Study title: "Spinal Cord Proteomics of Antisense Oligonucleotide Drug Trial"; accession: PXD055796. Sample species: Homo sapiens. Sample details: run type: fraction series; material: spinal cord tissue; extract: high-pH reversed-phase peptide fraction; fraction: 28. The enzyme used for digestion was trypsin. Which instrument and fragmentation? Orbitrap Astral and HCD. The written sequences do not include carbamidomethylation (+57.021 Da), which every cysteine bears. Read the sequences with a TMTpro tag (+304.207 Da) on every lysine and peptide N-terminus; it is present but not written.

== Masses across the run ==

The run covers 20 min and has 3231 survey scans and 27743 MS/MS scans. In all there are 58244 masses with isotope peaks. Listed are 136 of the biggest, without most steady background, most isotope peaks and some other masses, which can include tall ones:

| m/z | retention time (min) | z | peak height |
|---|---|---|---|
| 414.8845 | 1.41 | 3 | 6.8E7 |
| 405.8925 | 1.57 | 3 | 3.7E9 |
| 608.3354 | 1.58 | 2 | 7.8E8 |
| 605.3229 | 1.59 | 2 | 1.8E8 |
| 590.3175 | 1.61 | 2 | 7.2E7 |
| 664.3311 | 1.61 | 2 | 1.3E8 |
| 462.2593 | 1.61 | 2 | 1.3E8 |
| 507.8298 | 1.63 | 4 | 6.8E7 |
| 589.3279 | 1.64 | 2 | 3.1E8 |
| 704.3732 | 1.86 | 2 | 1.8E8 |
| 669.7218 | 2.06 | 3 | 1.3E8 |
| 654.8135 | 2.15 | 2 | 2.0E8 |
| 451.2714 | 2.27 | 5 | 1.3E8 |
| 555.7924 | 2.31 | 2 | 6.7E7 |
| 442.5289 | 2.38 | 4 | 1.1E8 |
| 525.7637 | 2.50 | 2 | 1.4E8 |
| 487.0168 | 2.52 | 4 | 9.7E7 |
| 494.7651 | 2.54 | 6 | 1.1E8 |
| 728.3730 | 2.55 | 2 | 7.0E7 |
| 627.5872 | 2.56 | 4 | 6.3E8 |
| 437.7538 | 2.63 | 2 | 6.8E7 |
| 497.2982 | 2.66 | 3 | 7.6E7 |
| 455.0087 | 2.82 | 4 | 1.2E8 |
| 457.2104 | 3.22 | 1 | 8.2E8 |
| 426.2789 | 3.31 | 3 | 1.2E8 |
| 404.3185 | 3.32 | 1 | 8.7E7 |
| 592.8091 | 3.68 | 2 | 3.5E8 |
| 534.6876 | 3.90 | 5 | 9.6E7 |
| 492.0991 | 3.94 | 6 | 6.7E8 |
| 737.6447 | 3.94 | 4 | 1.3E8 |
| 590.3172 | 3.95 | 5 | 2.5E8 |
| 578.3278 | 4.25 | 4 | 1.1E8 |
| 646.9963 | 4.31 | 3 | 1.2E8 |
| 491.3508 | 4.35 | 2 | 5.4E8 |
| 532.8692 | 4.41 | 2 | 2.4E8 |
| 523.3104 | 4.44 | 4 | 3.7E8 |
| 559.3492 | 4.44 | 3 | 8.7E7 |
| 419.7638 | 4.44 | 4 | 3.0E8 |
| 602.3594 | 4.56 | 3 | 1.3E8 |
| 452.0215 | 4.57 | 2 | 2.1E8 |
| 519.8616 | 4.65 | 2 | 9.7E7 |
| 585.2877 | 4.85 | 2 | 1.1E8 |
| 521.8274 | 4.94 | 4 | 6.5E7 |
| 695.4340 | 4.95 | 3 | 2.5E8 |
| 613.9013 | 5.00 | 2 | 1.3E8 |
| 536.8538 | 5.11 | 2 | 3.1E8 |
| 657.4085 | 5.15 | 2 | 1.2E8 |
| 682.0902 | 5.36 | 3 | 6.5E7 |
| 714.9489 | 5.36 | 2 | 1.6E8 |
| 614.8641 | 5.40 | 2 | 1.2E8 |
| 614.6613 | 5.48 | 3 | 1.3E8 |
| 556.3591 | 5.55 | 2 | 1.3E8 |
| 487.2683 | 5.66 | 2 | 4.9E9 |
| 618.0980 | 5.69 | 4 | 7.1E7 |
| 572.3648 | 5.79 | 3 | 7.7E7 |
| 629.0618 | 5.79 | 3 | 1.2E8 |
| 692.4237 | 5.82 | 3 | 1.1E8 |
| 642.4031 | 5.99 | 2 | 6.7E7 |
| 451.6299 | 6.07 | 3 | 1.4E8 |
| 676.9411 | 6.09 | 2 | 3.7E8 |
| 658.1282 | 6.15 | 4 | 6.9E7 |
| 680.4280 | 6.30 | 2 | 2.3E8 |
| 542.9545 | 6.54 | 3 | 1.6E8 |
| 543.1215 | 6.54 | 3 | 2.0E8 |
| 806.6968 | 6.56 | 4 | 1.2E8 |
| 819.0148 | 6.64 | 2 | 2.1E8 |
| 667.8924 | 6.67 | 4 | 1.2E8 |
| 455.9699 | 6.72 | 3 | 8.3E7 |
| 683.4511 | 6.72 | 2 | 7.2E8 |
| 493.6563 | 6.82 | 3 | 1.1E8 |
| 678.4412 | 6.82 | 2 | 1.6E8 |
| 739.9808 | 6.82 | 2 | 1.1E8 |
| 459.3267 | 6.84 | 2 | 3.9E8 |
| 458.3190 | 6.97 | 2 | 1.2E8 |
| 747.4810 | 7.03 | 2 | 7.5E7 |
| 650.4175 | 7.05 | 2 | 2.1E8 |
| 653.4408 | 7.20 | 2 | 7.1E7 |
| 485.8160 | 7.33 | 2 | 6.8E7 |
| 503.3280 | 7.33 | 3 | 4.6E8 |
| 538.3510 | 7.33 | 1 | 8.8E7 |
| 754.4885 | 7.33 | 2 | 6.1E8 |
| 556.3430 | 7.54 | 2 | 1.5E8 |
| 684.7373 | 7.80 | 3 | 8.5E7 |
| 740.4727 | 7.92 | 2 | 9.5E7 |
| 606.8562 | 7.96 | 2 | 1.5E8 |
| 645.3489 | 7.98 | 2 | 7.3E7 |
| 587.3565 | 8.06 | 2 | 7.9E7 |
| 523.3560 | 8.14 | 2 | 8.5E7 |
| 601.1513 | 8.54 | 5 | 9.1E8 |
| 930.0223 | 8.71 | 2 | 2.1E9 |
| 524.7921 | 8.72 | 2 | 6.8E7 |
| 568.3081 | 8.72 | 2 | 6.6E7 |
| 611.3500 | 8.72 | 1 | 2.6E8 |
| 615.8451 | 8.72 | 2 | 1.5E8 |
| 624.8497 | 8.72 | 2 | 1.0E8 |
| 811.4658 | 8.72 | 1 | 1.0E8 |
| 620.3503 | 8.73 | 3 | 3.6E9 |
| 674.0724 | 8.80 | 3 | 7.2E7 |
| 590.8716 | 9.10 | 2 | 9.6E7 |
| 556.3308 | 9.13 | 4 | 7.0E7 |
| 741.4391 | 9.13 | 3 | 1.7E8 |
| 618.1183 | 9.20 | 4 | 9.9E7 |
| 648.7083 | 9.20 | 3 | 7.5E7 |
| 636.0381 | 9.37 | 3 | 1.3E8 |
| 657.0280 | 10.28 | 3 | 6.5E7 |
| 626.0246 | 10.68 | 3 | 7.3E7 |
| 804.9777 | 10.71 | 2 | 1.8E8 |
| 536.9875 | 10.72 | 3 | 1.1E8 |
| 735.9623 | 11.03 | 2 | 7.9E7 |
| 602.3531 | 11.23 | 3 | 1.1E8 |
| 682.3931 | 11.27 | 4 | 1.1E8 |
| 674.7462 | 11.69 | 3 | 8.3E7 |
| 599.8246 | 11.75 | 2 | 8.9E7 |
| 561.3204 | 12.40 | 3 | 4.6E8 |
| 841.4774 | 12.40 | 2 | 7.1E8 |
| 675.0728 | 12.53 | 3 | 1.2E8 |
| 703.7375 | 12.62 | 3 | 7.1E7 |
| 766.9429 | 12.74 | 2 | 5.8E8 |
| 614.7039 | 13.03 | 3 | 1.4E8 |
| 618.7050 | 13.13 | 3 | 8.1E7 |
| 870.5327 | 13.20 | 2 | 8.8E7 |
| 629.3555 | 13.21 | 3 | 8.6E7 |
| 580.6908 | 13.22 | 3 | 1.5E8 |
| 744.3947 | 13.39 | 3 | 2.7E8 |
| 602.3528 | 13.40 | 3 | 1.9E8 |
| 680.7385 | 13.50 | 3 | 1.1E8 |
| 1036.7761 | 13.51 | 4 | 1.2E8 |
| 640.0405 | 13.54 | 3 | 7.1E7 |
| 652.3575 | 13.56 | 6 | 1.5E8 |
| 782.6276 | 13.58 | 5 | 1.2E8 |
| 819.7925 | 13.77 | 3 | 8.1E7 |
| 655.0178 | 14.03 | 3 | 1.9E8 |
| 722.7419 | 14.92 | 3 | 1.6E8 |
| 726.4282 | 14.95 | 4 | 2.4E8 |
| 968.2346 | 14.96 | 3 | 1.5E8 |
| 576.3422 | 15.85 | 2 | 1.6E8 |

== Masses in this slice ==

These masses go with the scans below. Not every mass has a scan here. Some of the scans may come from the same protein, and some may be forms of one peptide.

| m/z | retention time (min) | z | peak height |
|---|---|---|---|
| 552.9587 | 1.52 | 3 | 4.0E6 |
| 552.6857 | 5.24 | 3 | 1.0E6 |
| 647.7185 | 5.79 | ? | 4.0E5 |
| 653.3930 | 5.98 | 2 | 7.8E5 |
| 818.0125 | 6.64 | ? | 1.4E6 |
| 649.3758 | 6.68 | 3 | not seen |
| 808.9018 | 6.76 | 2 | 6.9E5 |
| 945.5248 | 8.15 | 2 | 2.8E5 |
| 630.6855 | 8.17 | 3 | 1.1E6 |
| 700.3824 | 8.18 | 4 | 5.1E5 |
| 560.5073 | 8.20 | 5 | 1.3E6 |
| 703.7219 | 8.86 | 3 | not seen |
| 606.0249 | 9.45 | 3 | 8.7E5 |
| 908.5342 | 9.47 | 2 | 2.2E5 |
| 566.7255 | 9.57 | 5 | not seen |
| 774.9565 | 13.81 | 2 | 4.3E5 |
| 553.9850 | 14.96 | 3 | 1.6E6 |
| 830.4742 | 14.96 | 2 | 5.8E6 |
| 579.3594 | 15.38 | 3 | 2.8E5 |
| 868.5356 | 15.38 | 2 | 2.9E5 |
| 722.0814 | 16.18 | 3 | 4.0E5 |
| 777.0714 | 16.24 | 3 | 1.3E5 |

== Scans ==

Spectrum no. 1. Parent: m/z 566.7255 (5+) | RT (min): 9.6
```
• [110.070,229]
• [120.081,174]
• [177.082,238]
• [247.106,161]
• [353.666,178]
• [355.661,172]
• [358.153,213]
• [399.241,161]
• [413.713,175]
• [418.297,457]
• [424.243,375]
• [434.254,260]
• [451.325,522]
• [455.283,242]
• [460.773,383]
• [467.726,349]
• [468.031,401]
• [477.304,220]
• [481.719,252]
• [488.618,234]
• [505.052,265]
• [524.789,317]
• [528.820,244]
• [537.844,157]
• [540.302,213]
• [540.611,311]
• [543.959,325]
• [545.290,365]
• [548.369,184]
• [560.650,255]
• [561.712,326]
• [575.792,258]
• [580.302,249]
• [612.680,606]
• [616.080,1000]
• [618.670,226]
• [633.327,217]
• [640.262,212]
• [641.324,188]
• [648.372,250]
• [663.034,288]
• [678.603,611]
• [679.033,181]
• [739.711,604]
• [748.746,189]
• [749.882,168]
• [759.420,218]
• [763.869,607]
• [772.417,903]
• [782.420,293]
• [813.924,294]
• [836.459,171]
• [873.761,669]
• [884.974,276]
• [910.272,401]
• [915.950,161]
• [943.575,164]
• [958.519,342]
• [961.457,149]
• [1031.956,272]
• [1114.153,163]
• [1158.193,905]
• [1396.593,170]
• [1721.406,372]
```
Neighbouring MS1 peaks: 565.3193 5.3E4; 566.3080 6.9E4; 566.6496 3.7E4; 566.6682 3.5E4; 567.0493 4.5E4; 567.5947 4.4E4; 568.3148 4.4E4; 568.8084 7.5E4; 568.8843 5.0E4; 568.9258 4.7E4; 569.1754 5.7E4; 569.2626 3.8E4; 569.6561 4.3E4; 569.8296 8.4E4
Explained peaks: no assignments
Peptide: none found

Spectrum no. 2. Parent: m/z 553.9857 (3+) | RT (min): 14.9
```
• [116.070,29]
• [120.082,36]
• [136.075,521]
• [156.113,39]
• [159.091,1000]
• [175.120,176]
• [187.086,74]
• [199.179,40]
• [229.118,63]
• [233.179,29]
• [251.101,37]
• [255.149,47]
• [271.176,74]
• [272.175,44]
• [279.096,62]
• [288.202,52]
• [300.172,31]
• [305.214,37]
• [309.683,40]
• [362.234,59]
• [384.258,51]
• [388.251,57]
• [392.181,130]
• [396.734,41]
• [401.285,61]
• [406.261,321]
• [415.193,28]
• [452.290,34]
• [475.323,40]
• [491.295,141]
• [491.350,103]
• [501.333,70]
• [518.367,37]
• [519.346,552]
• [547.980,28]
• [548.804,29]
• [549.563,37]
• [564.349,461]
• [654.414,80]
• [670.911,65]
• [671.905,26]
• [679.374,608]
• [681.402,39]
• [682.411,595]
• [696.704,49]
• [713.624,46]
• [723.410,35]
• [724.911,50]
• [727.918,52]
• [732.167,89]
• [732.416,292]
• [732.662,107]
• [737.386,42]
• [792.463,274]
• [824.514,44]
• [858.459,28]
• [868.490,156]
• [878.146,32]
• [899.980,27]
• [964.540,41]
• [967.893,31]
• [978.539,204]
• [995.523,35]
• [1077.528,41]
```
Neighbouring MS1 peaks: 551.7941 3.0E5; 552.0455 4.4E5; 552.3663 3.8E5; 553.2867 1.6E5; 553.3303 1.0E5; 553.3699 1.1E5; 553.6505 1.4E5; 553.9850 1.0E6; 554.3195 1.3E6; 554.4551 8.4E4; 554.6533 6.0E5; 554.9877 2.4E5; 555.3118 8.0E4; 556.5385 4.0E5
Explained peaks: 175.12 is y1 +R | 288.20 is y2 +I | 401.29 is y3 +I | 564.35 is y4 +Y | 679.37 is y5 +D | 792.46 is y6 +I | 396.73 is y6++ | 978.54 is y7 +W | 406.26 is b1 +T | 519.35 is b2 +I | 682.41 is b3 +Y | 868.49 is b4 +W | 271.18 is y2-NH3 | 384.26 is y3-NH3 | 501.33 is b2-H2O | 491.35 is a2 | 654.41 is a3 | 547.98 is parent-H2O+++ | 229.12 is int(ID) | 251.10 is int(DY-CO) | 272.18 is int(WI-CO) | 279.10 is int(DY) | 300.17 is int(WI) | 392.18 is int(IDY) | 136.08 is immonium Y | 159.09 is immonium W | 305.21 is intact tag
Peptide: TIYWIDYIIR 0.99
From: 2-hydroxyacylsphingosine 1-beta-galactosyltransferase (UGT8, Q16880)

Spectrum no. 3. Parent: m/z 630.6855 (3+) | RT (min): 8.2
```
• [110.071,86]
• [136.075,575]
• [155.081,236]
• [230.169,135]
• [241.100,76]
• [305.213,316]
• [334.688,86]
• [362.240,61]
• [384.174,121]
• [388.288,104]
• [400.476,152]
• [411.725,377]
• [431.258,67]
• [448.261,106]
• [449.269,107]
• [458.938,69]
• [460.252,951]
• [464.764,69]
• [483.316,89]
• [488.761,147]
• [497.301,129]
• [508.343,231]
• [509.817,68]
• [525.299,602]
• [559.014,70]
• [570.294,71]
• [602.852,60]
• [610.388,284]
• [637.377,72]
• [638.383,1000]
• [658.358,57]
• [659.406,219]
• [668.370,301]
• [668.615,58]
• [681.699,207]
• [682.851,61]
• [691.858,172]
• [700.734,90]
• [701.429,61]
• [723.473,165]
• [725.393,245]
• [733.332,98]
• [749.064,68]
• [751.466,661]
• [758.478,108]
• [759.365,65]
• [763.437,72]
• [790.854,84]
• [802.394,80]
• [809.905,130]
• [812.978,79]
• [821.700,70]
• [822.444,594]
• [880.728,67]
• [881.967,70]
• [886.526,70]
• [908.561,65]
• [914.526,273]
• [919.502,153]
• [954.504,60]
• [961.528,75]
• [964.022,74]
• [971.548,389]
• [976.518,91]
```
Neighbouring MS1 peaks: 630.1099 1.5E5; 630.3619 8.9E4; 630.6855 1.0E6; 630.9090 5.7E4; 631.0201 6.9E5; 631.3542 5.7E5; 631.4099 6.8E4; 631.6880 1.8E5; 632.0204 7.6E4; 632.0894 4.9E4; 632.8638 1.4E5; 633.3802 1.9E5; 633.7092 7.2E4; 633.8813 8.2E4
Explained peaks: 508.34 is y2 +GK | 668.37 is y3 +C | 334.69 is y3++ | 725.39 is y4 +G | 822.44 is y5 +P | 411.73 is y5++ | 919.50 is y6 +P | 460.25 is y6++ | 976.52 is y7 +G | 488.76 is y7++ | 570.29 is y8++ +Y | 362.24 is b1 +G | 525.30 is b2 +Y | 638.38 is b3 +L | 751.47 is b4 +L | 914.53 is b5 +Y | 971.55 is b6 +G | 497.30 is a2 | 610.39 is a3 | 723.47 is a4 | 155.08 is int(GP) | 136.08 is immonium Y | 305.21 is intact tag
Peptide: GYLLYGPPGCGK 0.99
From: Mitochondrial chaperone BCS1 (BCS1L, Q9Y276)

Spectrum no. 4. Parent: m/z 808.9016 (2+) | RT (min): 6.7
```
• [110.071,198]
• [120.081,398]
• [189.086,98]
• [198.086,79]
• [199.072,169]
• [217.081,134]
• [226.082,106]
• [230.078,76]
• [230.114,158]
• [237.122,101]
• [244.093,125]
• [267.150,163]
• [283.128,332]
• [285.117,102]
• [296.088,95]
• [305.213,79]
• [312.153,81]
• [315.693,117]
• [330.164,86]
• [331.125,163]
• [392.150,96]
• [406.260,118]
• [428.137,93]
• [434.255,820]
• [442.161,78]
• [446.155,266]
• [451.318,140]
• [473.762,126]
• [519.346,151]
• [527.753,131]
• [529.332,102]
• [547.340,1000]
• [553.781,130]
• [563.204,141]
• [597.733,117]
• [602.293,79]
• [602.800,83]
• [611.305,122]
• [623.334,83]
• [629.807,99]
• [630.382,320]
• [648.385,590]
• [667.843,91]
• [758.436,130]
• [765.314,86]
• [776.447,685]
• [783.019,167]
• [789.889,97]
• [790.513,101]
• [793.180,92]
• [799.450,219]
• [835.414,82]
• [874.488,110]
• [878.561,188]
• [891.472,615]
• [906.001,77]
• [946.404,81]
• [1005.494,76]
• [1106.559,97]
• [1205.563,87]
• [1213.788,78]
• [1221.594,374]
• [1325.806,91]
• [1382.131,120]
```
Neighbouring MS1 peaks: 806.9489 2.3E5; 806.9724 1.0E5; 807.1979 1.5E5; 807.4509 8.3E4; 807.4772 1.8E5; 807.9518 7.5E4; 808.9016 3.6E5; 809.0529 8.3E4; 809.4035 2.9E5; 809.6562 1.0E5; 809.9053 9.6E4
Explained peaks: 283.13 is y2 +TY | 434.26 is b1 +E | 547.34 is b2 +I | 648.39 is b3 +T | 776.45 is b4 +Q | 891.47 is b5 +D | 1106.56 is b7 +TN | 1221.59 is b8 +D | 529.33 is b2-H2O | 630.38 is b3-H2O | 758.44 is b4-H2O | 406.26 is a1 | 519.35 is a2 | 189.09 is int(DT-CO) | 199.07 is int(DT-H2O) | 217.08 is int(DT) | 230.08 is int(ND) | 230.11 is int(TQ) | 244.09 is int(QD) | 312.15 is int(DIT-H2O) | 330.16 is int(DIT) | 331.13 is int(DTN) | 305.21 is intact tag
Peptide: EITQDTNDITY 0.99
From: Tyrosine-protein phosphatase non-receptor type substrate 1 (SIRPA, P78324)

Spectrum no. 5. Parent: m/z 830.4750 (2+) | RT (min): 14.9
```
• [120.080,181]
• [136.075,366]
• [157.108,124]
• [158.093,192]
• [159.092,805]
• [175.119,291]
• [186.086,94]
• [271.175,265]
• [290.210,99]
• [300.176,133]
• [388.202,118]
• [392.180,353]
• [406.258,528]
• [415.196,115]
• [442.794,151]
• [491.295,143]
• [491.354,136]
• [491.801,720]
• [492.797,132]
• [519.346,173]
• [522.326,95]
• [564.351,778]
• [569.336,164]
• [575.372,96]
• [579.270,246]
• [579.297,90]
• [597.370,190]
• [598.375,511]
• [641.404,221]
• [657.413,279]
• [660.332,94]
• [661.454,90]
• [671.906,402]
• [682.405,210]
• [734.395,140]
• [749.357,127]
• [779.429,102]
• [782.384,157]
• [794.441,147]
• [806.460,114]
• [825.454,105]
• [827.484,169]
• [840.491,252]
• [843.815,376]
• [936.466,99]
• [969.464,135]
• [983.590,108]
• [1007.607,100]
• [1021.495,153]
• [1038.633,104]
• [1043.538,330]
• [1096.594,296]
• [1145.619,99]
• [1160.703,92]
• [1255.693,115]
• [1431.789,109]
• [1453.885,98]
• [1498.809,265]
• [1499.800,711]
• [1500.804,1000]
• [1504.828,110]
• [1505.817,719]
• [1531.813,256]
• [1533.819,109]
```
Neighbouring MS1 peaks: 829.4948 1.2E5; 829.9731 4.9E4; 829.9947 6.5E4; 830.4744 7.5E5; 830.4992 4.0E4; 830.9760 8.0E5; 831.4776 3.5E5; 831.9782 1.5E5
Same neutral mass as scan 2, in a different charge state and at about the same time. Shared peaks include scan 2's b1, b2, b3, y1 and y4.
Explained peaks: 175.12 is y1 +R | 564.35 is y4 +YII | 406.26 is b1 +T | 519.35 is b2 +I | 682.41 is b3 +Y | 1096.59 is b6 +WID | 157.11 is y1-H2O | 158.09 is y1-NH3 | 271.18 is y2-NH3 | 491.35 is a2 | 392.18 is int(IDY) | 415.20 is int(WID) | 136.08 is immonium Y | 159.09 is immonium W
Peptide: TIYWIDYIIR 0.95
From: 2-hydroxyacylsphingosine 1-beta-galactosyltransferase (UGT8, Q16880)

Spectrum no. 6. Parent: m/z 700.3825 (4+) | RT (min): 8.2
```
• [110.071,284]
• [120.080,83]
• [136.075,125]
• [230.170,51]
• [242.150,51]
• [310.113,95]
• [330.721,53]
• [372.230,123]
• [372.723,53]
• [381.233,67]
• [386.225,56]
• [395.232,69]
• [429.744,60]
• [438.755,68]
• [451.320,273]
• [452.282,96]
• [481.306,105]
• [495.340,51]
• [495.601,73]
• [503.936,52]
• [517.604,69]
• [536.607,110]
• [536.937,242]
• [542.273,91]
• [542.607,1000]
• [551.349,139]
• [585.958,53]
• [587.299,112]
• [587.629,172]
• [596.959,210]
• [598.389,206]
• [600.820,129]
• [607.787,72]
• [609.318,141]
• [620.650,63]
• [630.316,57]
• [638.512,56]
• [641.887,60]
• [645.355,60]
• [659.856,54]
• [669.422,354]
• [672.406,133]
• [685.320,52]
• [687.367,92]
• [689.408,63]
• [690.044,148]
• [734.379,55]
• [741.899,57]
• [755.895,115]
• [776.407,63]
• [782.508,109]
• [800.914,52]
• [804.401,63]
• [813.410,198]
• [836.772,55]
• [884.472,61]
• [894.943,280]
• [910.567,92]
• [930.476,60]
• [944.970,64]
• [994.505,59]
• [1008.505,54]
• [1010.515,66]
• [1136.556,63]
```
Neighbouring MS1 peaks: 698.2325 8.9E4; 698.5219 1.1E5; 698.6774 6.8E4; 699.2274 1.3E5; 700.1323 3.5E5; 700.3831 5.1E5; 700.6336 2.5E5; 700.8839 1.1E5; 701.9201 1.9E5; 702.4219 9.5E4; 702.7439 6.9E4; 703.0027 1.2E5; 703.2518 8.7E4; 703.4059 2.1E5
Explained peaks: 451.32 is y1 +K | 598.39 is y2 +F | 669.42 is y3 +A | 782.51 is y4 +L | 910.57 is y5 +Q | 452.28 is b1 +F | 551.35 is b2 +V | 395.23 is b4++ +HT | 609.32 is b8++ | 687.37 is b10++ +VG | 755.90 is b11++ +H | 813.41 is b12++ +D | 542.61 is b12+++ | 894.94 is b13++ +Y | 596.96 is b13+++ | 1008.51 is b15++ +VQ | 386.23 is b4-H2O++ | 429.74 is b5-H2O++ | 804.40 is b12-H2O++ | 242.15 is int(QL) | 310.11 is int(GHD) | 110.07 is immonium H | 120.08 is immonium F | 136.08 is immonium Y
Peptide: FVHTSFHGVGHDYVQLAFK picked at isotope +1 0.99
From: Glucose 1,6-bisphosphate synthase (PGM2L1, Q6PCE3)

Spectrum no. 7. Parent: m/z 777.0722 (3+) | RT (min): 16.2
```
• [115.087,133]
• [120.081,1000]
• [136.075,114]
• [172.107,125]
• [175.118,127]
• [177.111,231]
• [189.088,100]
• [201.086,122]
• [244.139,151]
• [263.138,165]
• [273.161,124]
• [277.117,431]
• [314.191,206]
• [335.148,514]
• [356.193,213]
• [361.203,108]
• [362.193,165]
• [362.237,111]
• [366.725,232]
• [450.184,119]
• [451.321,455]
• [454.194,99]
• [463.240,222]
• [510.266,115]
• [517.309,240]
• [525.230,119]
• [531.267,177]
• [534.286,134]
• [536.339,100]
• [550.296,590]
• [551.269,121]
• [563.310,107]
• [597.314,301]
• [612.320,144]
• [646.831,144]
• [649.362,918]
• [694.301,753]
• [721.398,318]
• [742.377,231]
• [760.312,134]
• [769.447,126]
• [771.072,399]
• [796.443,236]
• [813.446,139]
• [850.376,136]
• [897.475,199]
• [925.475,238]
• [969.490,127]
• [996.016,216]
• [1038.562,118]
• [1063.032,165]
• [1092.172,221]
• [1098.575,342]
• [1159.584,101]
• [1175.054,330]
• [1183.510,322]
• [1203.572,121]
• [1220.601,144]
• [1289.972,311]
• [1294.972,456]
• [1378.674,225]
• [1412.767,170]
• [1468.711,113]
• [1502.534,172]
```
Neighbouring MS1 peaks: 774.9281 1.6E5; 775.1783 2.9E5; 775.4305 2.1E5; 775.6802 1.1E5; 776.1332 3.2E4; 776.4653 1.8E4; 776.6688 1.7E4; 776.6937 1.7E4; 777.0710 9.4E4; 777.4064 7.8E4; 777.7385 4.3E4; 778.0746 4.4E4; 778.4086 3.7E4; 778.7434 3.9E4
Explained peaks: 175.12 is y1 +R | 335.15 is y2 +C | 450.18 is y3 +D | 694.30 is y5 +PF | 510.27 is y8++ +IVL | 1220.60 is y10 +NS | 362.24 is b1 +G | 550.30 is b3 +GM | 649.36 is b4 +V | 796.44 is b5 +F | 925.48 is b6 +E | 1038.56 is b7 +L | 1203.57 is y10-NH3 | 897.48 is a6 | 771.07 is parent-H2O+++ | 120.08 is immonium F
Peptide: GGMVFELANSIVLPFDCR 0.99
From: Putative N-acetylated-alpha-linked acidic dipeptidase (FOLH1B, Q9HBA9) (or a close relative)

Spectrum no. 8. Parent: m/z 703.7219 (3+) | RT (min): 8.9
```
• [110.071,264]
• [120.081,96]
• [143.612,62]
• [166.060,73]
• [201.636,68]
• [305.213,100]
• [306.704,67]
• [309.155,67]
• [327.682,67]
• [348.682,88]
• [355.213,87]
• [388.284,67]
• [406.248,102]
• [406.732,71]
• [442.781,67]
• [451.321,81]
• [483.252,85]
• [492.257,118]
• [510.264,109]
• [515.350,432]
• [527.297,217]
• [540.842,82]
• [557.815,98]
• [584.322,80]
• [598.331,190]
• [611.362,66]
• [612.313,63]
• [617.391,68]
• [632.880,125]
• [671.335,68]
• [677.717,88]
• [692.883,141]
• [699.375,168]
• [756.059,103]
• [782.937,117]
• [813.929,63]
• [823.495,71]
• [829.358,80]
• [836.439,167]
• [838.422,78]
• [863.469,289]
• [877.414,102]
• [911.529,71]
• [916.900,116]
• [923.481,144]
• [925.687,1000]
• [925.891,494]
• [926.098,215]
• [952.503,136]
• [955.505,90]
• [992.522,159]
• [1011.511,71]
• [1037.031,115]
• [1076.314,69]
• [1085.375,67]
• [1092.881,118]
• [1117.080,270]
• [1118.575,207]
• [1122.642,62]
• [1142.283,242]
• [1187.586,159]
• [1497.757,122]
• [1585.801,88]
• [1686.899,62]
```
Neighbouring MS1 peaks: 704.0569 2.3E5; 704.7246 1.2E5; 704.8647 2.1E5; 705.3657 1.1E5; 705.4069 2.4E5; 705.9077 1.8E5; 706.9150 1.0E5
Explained peaks: 527.30 is y5 | 598.33 is y6 +A | 699.38 is y7 +T | 836.44 is y8 +H | 492.26 is y9++ +F | 1187.59 is y11 +GF | 1497.76 is y14 +PNV | 515.35 is b2 +PL | 823.50 is b5 +PPN | 510.26 is y5-NH3 | 483.25 is y9-H2O++ | 782.94 is b12-H2O++ | 309.16 is int(PPN) | 612.31 is int(PPNVGF) | 110.07 is immonium H | 120.08 is immonium F | 305.21 is intact tag
Peptide: PLPPNVGFFHTAPPTGR 0.99
From: Serine/threonine-protein kinase WNK2 (WNK2, Q9Y3S1)

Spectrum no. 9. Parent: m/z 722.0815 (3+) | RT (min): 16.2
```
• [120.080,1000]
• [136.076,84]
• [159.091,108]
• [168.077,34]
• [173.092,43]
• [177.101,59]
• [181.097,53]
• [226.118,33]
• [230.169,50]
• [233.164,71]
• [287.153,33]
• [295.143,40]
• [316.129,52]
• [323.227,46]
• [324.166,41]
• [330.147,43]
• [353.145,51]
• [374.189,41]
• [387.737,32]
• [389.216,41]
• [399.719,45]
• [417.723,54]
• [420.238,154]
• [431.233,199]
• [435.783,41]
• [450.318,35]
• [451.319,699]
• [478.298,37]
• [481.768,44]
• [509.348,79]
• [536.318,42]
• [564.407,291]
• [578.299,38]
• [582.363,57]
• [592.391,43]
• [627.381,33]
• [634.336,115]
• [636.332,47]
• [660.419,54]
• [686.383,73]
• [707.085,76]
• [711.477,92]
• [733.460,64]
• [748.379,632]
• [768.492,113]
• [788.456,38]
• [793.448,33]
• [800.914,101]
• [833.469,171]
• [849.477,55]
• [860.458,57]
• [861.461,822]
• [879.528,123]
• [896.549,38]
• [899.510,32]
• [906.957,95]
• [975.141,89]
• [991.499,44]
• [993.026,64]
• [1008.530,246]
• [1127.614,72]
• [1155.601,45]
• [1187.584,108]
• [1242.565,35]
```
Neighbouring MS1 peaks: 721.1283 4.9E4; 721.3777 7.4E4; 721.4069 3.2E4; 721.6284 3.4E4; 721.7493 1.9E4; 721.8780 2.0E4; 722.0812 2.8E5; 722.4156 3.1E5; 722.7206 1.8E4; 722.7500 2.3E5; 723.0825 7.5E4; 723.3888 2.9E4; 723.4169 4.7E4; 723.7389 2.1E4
Explained peaks: 451.32 is y1 +K | 564.41 is y2 +L | 711.48 is y3 +F | 768.49 is y4 +G | 896.55 is y5 +Q | 420.24 is b1 +D | 634.34 is b3 +VD | 748.38 is b4 +N | 861.46 is b5 +L | 1008.53 is b6 +F | 1155.60 is b7 +F | 879.53 is y5-NH3 | 991.50 is b6-NH3 | 833.47 is a5 | 295.14 is int(FF) | 389.22 is int(FLQ) | 120.08 is immonium F
Peptide: DVDNLFFLQGFLK 0.99
From: DENN domain-containing protein 4B (DENND4B, O75064)

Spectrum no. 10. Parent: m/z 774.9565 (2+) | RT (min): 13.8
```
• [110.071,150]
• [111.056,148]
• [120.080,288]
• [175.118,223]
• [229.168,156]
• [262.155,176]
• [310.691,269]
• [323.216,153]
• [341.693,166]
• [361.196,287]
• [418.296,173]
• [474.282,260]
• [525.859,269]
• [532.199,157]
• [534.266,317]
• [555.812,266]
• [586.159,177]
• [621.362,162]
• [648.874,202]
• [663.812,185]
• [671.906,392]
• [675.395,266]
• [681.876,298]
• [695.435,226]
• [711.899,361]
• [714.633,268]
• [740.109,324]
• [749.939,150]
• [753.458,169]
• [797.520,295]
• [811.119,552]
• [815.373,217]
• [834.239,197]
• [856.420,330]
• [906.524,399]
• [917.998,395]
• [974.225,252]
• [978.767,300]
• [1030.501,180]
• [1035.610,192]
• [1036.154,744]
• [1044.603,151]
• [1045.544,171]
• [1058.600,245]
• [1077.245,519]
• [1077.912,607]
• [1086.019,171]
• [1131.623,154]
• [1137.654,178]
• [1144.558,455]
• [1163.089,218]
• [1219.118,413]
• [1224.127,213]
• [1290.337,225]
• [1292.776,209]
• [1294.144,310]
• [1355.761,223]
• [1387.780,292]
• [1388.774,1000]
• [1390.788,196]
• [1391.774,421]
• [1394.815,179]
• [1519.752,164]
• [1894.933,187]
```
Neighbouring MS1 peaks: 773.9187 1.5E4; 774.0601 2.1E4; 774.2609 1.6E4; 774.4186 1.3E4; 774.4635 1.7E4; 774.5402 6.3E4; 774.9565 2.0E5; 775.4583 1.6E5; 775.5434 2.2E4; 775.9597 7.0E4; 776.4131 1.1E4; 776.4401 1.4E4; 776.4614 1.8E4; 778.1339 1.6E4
Explained peaks: 175.12 is y1 +R | 361.20 is y2 +W | 474.28 is y3 +L | 1044.60 is y8 | 1131.62 is y9 +S | 418.30 is b1 +L | 1058.60 is b7-NH3
Peptide: LSQSLLELWR 0.90
From: ATP-dependent RNA helicase DHX30 (DHX30, Q7L2E3)

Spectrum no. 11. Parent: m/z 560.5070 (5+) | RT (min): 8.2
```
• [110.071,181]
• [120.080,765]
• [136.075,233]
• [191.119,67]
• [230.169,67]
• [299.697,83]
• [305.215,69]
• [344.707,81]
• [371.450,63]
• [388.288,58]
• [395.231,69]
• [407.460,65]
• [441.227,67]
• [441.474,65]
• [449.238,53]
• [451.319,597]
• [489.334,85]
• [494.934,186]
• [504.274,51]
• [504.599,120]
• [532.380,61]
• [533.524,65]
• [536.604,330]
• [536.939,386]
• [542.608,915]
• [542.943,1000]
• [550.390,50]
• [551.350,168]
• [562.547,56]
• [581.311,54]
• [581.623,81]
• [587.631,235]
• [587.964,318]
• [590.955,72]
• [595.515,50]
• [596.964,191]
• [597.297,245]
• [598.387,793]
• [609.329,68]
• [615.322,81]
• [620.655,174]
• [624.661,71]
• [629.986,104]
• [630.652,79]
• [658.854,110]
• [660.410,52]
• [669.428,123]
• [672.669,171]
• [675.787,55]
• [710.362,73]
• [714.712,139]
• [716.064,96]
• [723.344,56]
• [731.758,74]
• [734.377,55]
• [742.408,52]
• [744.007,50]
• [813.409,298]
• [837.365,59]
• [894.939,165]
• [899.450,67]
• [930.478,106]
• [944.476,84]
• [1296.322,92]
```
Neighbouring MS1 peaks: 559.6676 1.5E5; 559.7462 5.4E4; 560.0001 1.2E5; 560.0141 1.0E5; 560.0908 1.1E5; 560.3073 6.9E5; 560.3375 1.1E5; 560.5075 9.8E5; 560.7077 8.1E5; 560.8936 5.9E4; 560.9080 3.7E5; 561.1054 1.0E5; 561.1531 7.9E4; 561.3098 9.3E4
Explained peaks: 451.32 is y1 +K | 598.39 is y2 +F | 299.70 is y2++ | 669.43 is y3 +A | 551.35 is b2 +FV | 344.71 is b3++ +H | 395.23 is b4++ +T | 658.85 is b9++ | 813.41 is b12++ +GHD | 542.61 is b12+++ | 894.94 is b13++ +Y | 596.96 is b13+++ | 944.48 is b14++ +V | 629.99 is b14+++ | 672.67 is b15+++ +Q | 710.36 is b16+++ +L | 660.41 is a3 | 110.07 is immonium H | 120.08 is immonium F | 136.08 is immonium Y | 305.22 is intact tag | 542.94 is b12+++ isotope | 597.30 is b13+++ isotope
Peptide: FVHTSFHGVGHDYVQLAFK picked at isotope +1 0.99
From: Glucose 1,6-bisphosphate synthase (PGM2L1, Q6PCE3)

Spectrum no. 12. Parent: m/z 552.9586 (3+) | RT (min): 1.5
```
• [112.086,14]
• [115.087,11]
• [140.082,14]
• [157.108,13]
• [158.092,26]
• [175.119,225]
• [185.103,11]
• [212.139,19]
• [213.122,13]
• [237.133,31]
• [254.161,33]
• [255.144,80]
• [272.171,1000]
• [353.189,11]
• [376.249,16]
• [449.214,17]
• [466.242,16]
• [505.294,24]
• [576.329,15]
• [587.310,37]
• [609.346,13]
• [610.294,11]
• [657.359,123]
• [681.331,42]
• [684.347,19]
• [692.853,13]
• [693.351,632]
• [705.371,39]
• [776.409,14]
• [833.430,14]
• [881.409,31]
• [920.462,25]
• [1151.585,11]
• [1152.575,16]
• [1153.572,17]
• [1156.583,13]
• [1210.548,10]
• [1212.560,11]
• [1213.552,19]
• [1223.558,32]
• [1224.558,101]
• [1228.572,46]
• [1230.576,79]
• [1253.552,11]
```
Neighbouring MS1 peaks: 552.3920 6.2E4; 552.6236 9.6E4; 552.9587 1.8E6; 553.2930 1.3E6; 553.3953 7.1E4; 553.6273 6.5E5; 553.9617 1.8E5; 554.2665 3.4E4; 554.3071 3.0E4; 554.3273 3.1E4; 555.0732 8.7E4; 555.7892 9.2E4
Explained peaks: 175.12 is y1 +R | 272.17 is y2 +P | 1152.58 is y11 | 376.25 is b1 +A | 505.29 is b2 +E | 576.33 is b3 +A | 705.37 is b4 +E | 776.41 is b5 +A | 833.43 is b6 +G | 920.46 is b7 +S | 587.31 is b9++ +PR | 693.35 is b11++ +PD | 157.11 is y1-H2O | 158.09 is y1-NH3 | 254.16 is y2-H2O | 255.14 is y2-NH3 | 466.24 is y4-H2O | 1156.58 is b9-NH3 | 684.35 is b11-H2O++ | 112.09 is immonium R-NH3 | 1153.57 is y11 isotope
Peptide: AEAEAGSPRPDPR 0.99
From: Epiplakin (EPPK1, P58107)

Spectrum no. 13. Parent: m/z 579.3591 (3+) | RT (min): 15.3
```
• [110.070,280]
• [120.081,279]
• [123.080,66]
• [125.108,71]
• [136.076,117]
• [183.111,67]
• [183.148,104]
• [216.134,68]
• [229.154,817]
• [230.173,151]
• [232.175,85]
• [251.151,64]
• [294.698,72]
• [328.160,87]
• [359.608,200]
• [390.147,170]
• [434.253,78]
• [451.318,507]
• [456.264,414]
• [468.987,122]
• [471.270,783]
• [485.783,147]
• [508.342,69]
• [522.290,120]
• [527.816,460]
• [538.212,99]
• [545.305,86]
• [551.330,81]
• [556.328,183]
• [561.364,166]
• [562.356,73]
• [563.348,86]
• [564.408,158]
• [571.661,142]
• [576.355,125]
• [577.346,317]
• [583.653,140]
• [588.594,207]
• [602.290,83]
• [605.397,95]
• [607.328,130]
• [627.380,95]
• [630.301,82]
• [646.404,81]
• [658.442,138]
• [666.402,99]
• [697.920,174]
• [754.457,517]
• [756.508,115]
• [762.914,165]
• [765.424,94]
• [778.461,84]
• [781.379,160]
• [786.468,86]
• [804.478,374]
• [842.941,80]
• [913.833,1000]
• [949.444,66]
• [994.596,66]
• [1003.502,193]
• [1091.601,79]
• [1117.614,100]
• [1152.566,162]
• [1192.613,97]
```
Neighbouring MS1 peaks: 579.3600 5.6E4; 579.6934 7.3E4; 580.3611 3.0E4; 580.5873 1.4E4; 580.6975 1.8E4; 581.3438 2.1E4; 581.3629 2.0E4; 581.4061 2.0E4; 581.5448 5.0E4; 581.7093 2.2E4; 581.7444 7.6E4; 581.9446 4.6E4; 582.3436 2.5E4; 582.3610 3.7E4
Explained peaks: 229.15 is y2 +PI | 434.25 is b1 +E | 646.40 is b3 +VL | 804.48 is b5 +AS | 471.27 is b6++ +H | 527.82 is b7++ +L | 577.35 is b8++ +V | 697.92 is b10++ +QL | 754.46 is b11++ +I | 786.47 is b5-H2O | 110.07 is immonium H
Peptide: EVLASHLVQLIPI 0.99
From: Transportin-2 (TNPO2, O14787)

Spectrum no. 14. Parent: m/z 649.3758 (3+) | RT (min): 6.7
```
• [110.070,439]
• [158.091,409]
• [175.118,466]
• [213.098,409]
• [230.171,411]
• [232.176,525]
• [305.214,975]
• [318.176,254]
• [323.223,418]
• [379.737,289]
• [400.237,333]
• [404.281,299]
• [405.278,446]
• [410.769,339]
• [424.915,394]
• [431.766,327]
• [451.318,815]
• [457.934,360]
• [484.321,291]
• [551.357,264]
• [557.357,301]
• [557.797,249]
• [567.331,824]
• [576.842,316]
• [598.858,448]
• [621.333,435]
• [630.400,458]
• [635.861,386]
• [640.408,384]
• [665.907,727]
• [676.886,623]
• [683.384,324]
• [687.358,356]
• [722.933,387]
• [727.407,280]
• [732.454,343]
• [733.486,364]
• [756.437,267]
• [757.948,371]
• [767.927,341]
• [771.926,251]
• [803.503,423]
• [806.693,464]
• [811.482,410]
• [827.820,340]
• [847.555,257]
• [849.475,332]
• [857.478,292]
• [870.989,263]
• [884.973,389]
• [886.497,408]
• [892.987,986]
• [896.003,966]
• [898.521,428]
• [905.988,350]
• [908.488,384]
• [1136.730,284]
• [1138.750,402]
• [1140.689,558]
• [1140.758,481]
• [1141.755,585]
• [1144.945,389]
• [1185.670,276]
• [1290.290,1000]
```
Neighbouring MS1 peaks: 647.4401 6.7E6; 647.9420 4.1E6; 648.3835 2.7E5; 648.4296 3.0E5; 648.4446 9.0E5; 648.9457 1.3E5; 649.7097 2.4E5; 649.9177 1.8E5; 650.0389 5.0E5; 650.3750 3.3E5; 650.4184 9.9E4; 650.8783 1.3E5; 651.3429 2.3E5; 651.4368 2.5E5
Explained peaks: 175.12 is y1 +R | 771.93 is y14++ | 404.28 is b1 +V | 410.77 is b4++ +FLR | 665.91 is b9++ | 757.95 is b11++ +PS | 886.50 is b14++ +EGA | 158.09 is y1-NH3 | 803.50 is b4-NH3 | 557.36 is b7-H2O++ | 305.21 is intact tag
Peptide: VFLRPLTQAPSEGAR 0.99
From: DENN domain-containing protein 4B (DENND4B, O75064)

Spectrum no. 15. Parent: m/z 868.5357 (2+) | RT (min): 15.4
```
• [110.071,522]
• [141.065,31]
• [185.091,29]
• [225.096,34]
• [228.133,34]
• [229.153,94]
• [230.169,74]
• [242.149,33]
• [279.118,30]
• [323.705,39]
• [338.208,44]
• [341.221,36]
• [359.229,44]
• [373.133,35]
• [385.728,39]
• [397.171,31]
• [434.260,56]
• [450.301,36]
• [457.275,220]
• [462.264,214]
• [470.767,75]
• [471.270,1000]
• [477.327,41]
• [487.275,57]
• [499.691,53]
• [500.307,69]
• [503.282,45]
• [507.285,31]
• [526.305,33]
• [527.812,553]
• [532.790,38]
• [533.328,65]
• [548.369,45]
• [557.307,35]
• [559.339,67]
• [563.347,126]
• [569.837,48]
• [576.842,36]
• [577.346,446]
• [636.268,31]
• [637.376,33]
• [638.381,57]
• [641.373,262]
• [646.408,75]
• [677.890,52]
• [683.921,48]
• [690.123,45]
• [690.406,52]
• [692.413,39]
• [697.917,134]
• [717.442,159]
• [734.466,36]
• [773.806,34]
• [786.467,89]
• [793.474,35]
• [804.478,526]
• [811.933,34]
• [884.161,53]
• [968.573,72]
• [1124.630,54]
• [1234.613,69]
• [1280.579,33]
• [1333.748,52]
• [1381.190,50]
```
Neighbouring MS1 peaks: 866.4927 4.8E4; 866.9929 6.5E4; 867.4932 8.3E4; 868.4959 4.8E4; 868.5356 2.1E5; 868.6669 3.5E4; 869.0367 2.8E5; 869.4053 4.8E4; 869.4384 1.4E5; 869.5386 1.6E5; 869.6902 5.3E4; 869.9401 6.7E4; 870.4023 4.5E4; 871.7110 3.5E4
Same neutral mass as scan 13, at another charge and at about the same time. The peaks in common include that scan's b1, b3, b5, b6++, b7++, b8++, b10++ and y2.
Explained peaks: 229.15 is y2 +PI | 434.26 is b1 +E | 533.33 is b2 +V | 646.41 is b3 +L | 717.44 is b4 +A | 804.48 is b5 +S | 471.27 is b6++ +H | 527.81 is b7++ +L | 577.35 is b8++ +V | 641.37 is b9++ +Q | 697.92 is b10++ +L | 786.47 is b5-H2O | 462.26 is b6-H2O++ | 225.10 is int(SH) | 228.13 is int(VQ) | 242.15 is int(QL) | 110.07 is immonium H
Peptide: EVLASHLVQLIPI 0.99
From: Transportin-2 (TNPO2, O14787)

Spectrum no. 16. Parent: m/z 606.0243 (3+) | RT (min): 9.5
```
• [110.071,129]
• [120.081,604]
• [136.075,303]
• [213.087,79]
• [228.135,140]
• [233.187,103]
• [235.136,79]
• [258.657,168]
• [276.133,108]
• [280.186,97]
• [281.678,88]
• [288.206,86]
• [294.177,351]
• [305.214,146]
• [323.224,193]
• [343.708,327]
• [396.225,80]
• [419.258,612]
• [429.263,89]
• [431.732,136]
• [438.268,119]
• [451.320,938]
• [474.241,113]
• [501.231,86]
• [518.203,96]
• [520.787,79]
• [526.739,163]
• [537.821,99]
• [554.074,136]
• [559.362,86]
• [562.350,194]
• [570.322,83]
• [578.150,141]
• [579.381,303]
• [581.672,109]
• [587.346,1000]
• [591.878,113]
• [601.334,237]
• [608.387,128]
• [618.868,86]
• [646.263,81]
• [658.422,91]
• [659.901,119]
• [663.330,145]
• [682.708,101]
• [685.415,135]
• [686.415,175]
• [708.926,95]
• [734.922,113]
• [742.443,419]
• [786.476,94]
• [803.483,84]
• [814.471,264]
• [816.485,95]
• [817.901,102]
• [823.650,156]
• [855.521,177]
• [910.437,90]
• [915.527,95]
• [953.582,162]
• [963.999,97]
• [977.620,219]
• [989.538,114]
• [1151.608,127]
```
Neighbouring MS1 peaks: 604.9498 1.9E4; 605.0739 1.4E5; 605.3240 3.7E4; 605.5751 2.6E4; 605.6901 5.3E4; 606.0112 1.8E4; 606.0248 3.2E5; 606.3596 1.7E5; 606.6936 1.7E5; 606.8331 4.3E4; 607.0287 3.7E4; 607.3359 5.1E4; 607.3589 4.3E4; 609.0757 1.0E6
Explained peaks: 451.32 is y1 +K | 579.38 is y2 +Q | 742.44 is y3 +Y | 855.52 is y4 +L | 419.26 is b1 +N | 587.35 is b3 +PA | 686.42 is b4 +V | 814.47 is b5 +Q | 562.35 is y2-NH3 | 281.68 is y2-NH3++ | 570.32 is b3-NH3 | 658.42 is a4 | 786.48 is a5 | 228.14 is int(VQ) | 276.13 is int(QF) | 396.23 is int(PAVQ) | 120.08 is immonium F | 136.08 is immonium Y | 305.21 is intact tag
Peptide: NPAVQFLYQK 0.99
From: E3 ubiquitin-protein ligase listerin (LTN1, O94822)

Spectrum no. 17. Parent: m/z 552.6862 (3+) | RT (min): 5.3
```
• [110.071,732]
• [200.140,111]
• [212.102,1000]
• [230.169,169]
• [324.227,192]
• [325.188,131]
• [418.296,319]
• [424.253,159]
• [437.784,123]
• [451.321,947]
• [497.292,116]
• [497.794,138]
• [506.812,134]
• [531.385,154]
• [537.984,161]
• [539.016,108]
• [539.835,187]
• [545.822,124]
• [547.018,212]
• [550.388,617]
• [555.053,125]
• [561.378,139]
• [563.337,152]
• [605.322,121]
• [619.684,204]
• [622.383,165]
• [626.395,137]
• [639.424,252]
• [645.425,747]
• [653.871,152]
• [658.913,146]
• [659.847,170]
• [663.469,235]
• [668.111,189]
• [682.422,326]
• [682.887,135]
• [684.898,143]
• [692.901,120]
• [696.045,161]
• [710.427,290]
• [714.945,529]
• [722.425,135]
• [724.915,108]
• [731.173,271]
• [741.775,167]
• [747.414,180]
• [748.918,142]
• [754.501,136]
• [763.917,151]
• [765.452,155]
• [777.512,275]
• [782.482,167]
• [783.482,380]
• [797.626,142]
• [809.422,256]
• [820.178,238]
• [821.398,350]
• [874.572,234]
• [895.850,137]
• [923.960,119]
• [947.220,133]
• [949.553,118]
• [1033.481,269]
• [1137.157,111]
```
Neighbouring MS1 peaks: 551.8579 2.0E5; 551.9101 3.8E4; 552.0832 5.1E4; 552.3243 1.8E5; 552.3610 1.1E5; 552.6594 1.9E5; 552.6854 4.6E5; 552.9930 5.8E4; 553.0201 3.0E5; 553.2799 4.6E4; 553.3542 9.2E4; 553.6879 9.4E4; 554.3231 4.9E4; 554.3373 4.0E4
Explained peaks: 451.32 is y1 +K | 550.39 is y2 +V | 663.47 is y3 +I | 777.51 is y4 +N | 874.57 is y5 +P | 437.78 is y5++ | 563.34 is y7++ +NH | 418.30 is b1 +I | 531.39 is b2 +L | 645.43 is b3 +N | 782.48 is b4 +H | 497.29 is b6++ +PN | 497.79 is y6-NH3++ | 765.45 is b4-NH3 | 547.02 is parent-NH3+++ | 325.19 is int(PNI) | 424.25 is int(PNIV) | 110.07 is immonium H
Peptide: ILNHPNIVK 0.99
From: Serine/threonine-protein kinase MARK1 (MARK1, Q9P0L2) (or a close relative)

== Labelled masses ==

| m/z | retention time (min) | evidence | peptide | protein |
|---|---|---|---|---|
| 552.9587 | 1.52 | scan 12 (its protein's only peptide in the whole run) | AEAEAGSPRPDPR | EPPK1 (rests on one peptide) |
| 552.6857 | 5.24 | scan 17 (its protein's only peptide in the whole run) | ILNHPNIVK | MARK1 (or a close relative) (rests on one peptide) |
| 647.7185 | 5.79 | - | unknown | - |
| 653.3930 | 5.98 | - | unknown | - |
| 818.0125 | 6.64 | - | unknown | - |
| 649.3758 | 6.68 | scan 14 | VFLRPLTQAPSEGAR | DENND4B |
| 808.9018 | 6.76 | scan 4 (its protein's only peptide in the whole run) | EITQDTNDITY | SIRPA (rests on one peptide) |
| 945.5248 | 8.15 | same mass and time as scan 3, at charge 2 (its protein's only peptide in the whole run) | GYLLYGPPGCGK | BCS1L (rests on one peptide) |
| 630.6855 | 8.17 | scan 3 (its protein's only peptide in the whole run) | GYLLYGPPGCGK | BCS1L (rests on one peptide) |
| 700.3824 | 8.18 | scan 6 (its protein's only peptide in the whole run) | FVHTSFHGVGHDYVQLAFK picked at isotope +1 | PGM2L1 (rests on one peptide) |
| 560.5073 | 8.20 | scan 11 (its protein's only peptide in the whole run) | FVHTSFHGVGHDYVQLAFK picked at isotope +1 | PGM2L1 (rests on one peptide) |
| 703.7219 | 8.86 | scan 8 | PLPPNVGFFHTAPPTGR | WNK2 |
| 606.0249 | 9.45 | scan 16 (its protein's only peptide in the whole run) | NPAVQFLYQK | LTN1 (rests on one peptide) |
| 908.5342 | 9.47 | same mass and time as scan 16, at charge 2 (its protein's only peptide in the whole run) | NPAVQFLYQK | LTN1 (rests on one peptide) |
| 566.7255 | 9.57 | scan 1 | unknown | - |
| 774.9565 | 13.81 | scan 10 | LSQSLLELWR | DHX30 |
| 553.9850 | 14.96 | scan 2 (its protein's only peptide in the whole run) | TIYWIDYIIR | UGT8 (rests on one peptide) |
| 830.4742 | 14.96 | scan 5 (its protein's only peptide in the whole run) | TIYWIDYIIR | UGT8 (rests on one peptide) |
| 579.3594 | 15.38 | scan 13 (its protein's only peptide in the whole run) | EVLASHLVQLIPI | TNPO2 (rests on one peptide) |
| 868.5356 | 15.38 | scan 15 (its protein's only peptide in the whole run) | EVLASHLVQLIPI | TNPO2 (rests on one peptide) |
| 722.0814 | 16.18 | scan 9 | DVDNLFFLQGFLK | DENND4B |
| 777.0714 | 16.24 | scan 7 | GGMVFELANSIVLPFDCR | FOLH1B (or a close relative) |

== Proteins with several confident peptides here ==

- Scans 9 and 14: 2 peptides of DENN domain-containing protein 4B (DENND4B, O75064). These scans cover residues 583-610 of its 1496 residues.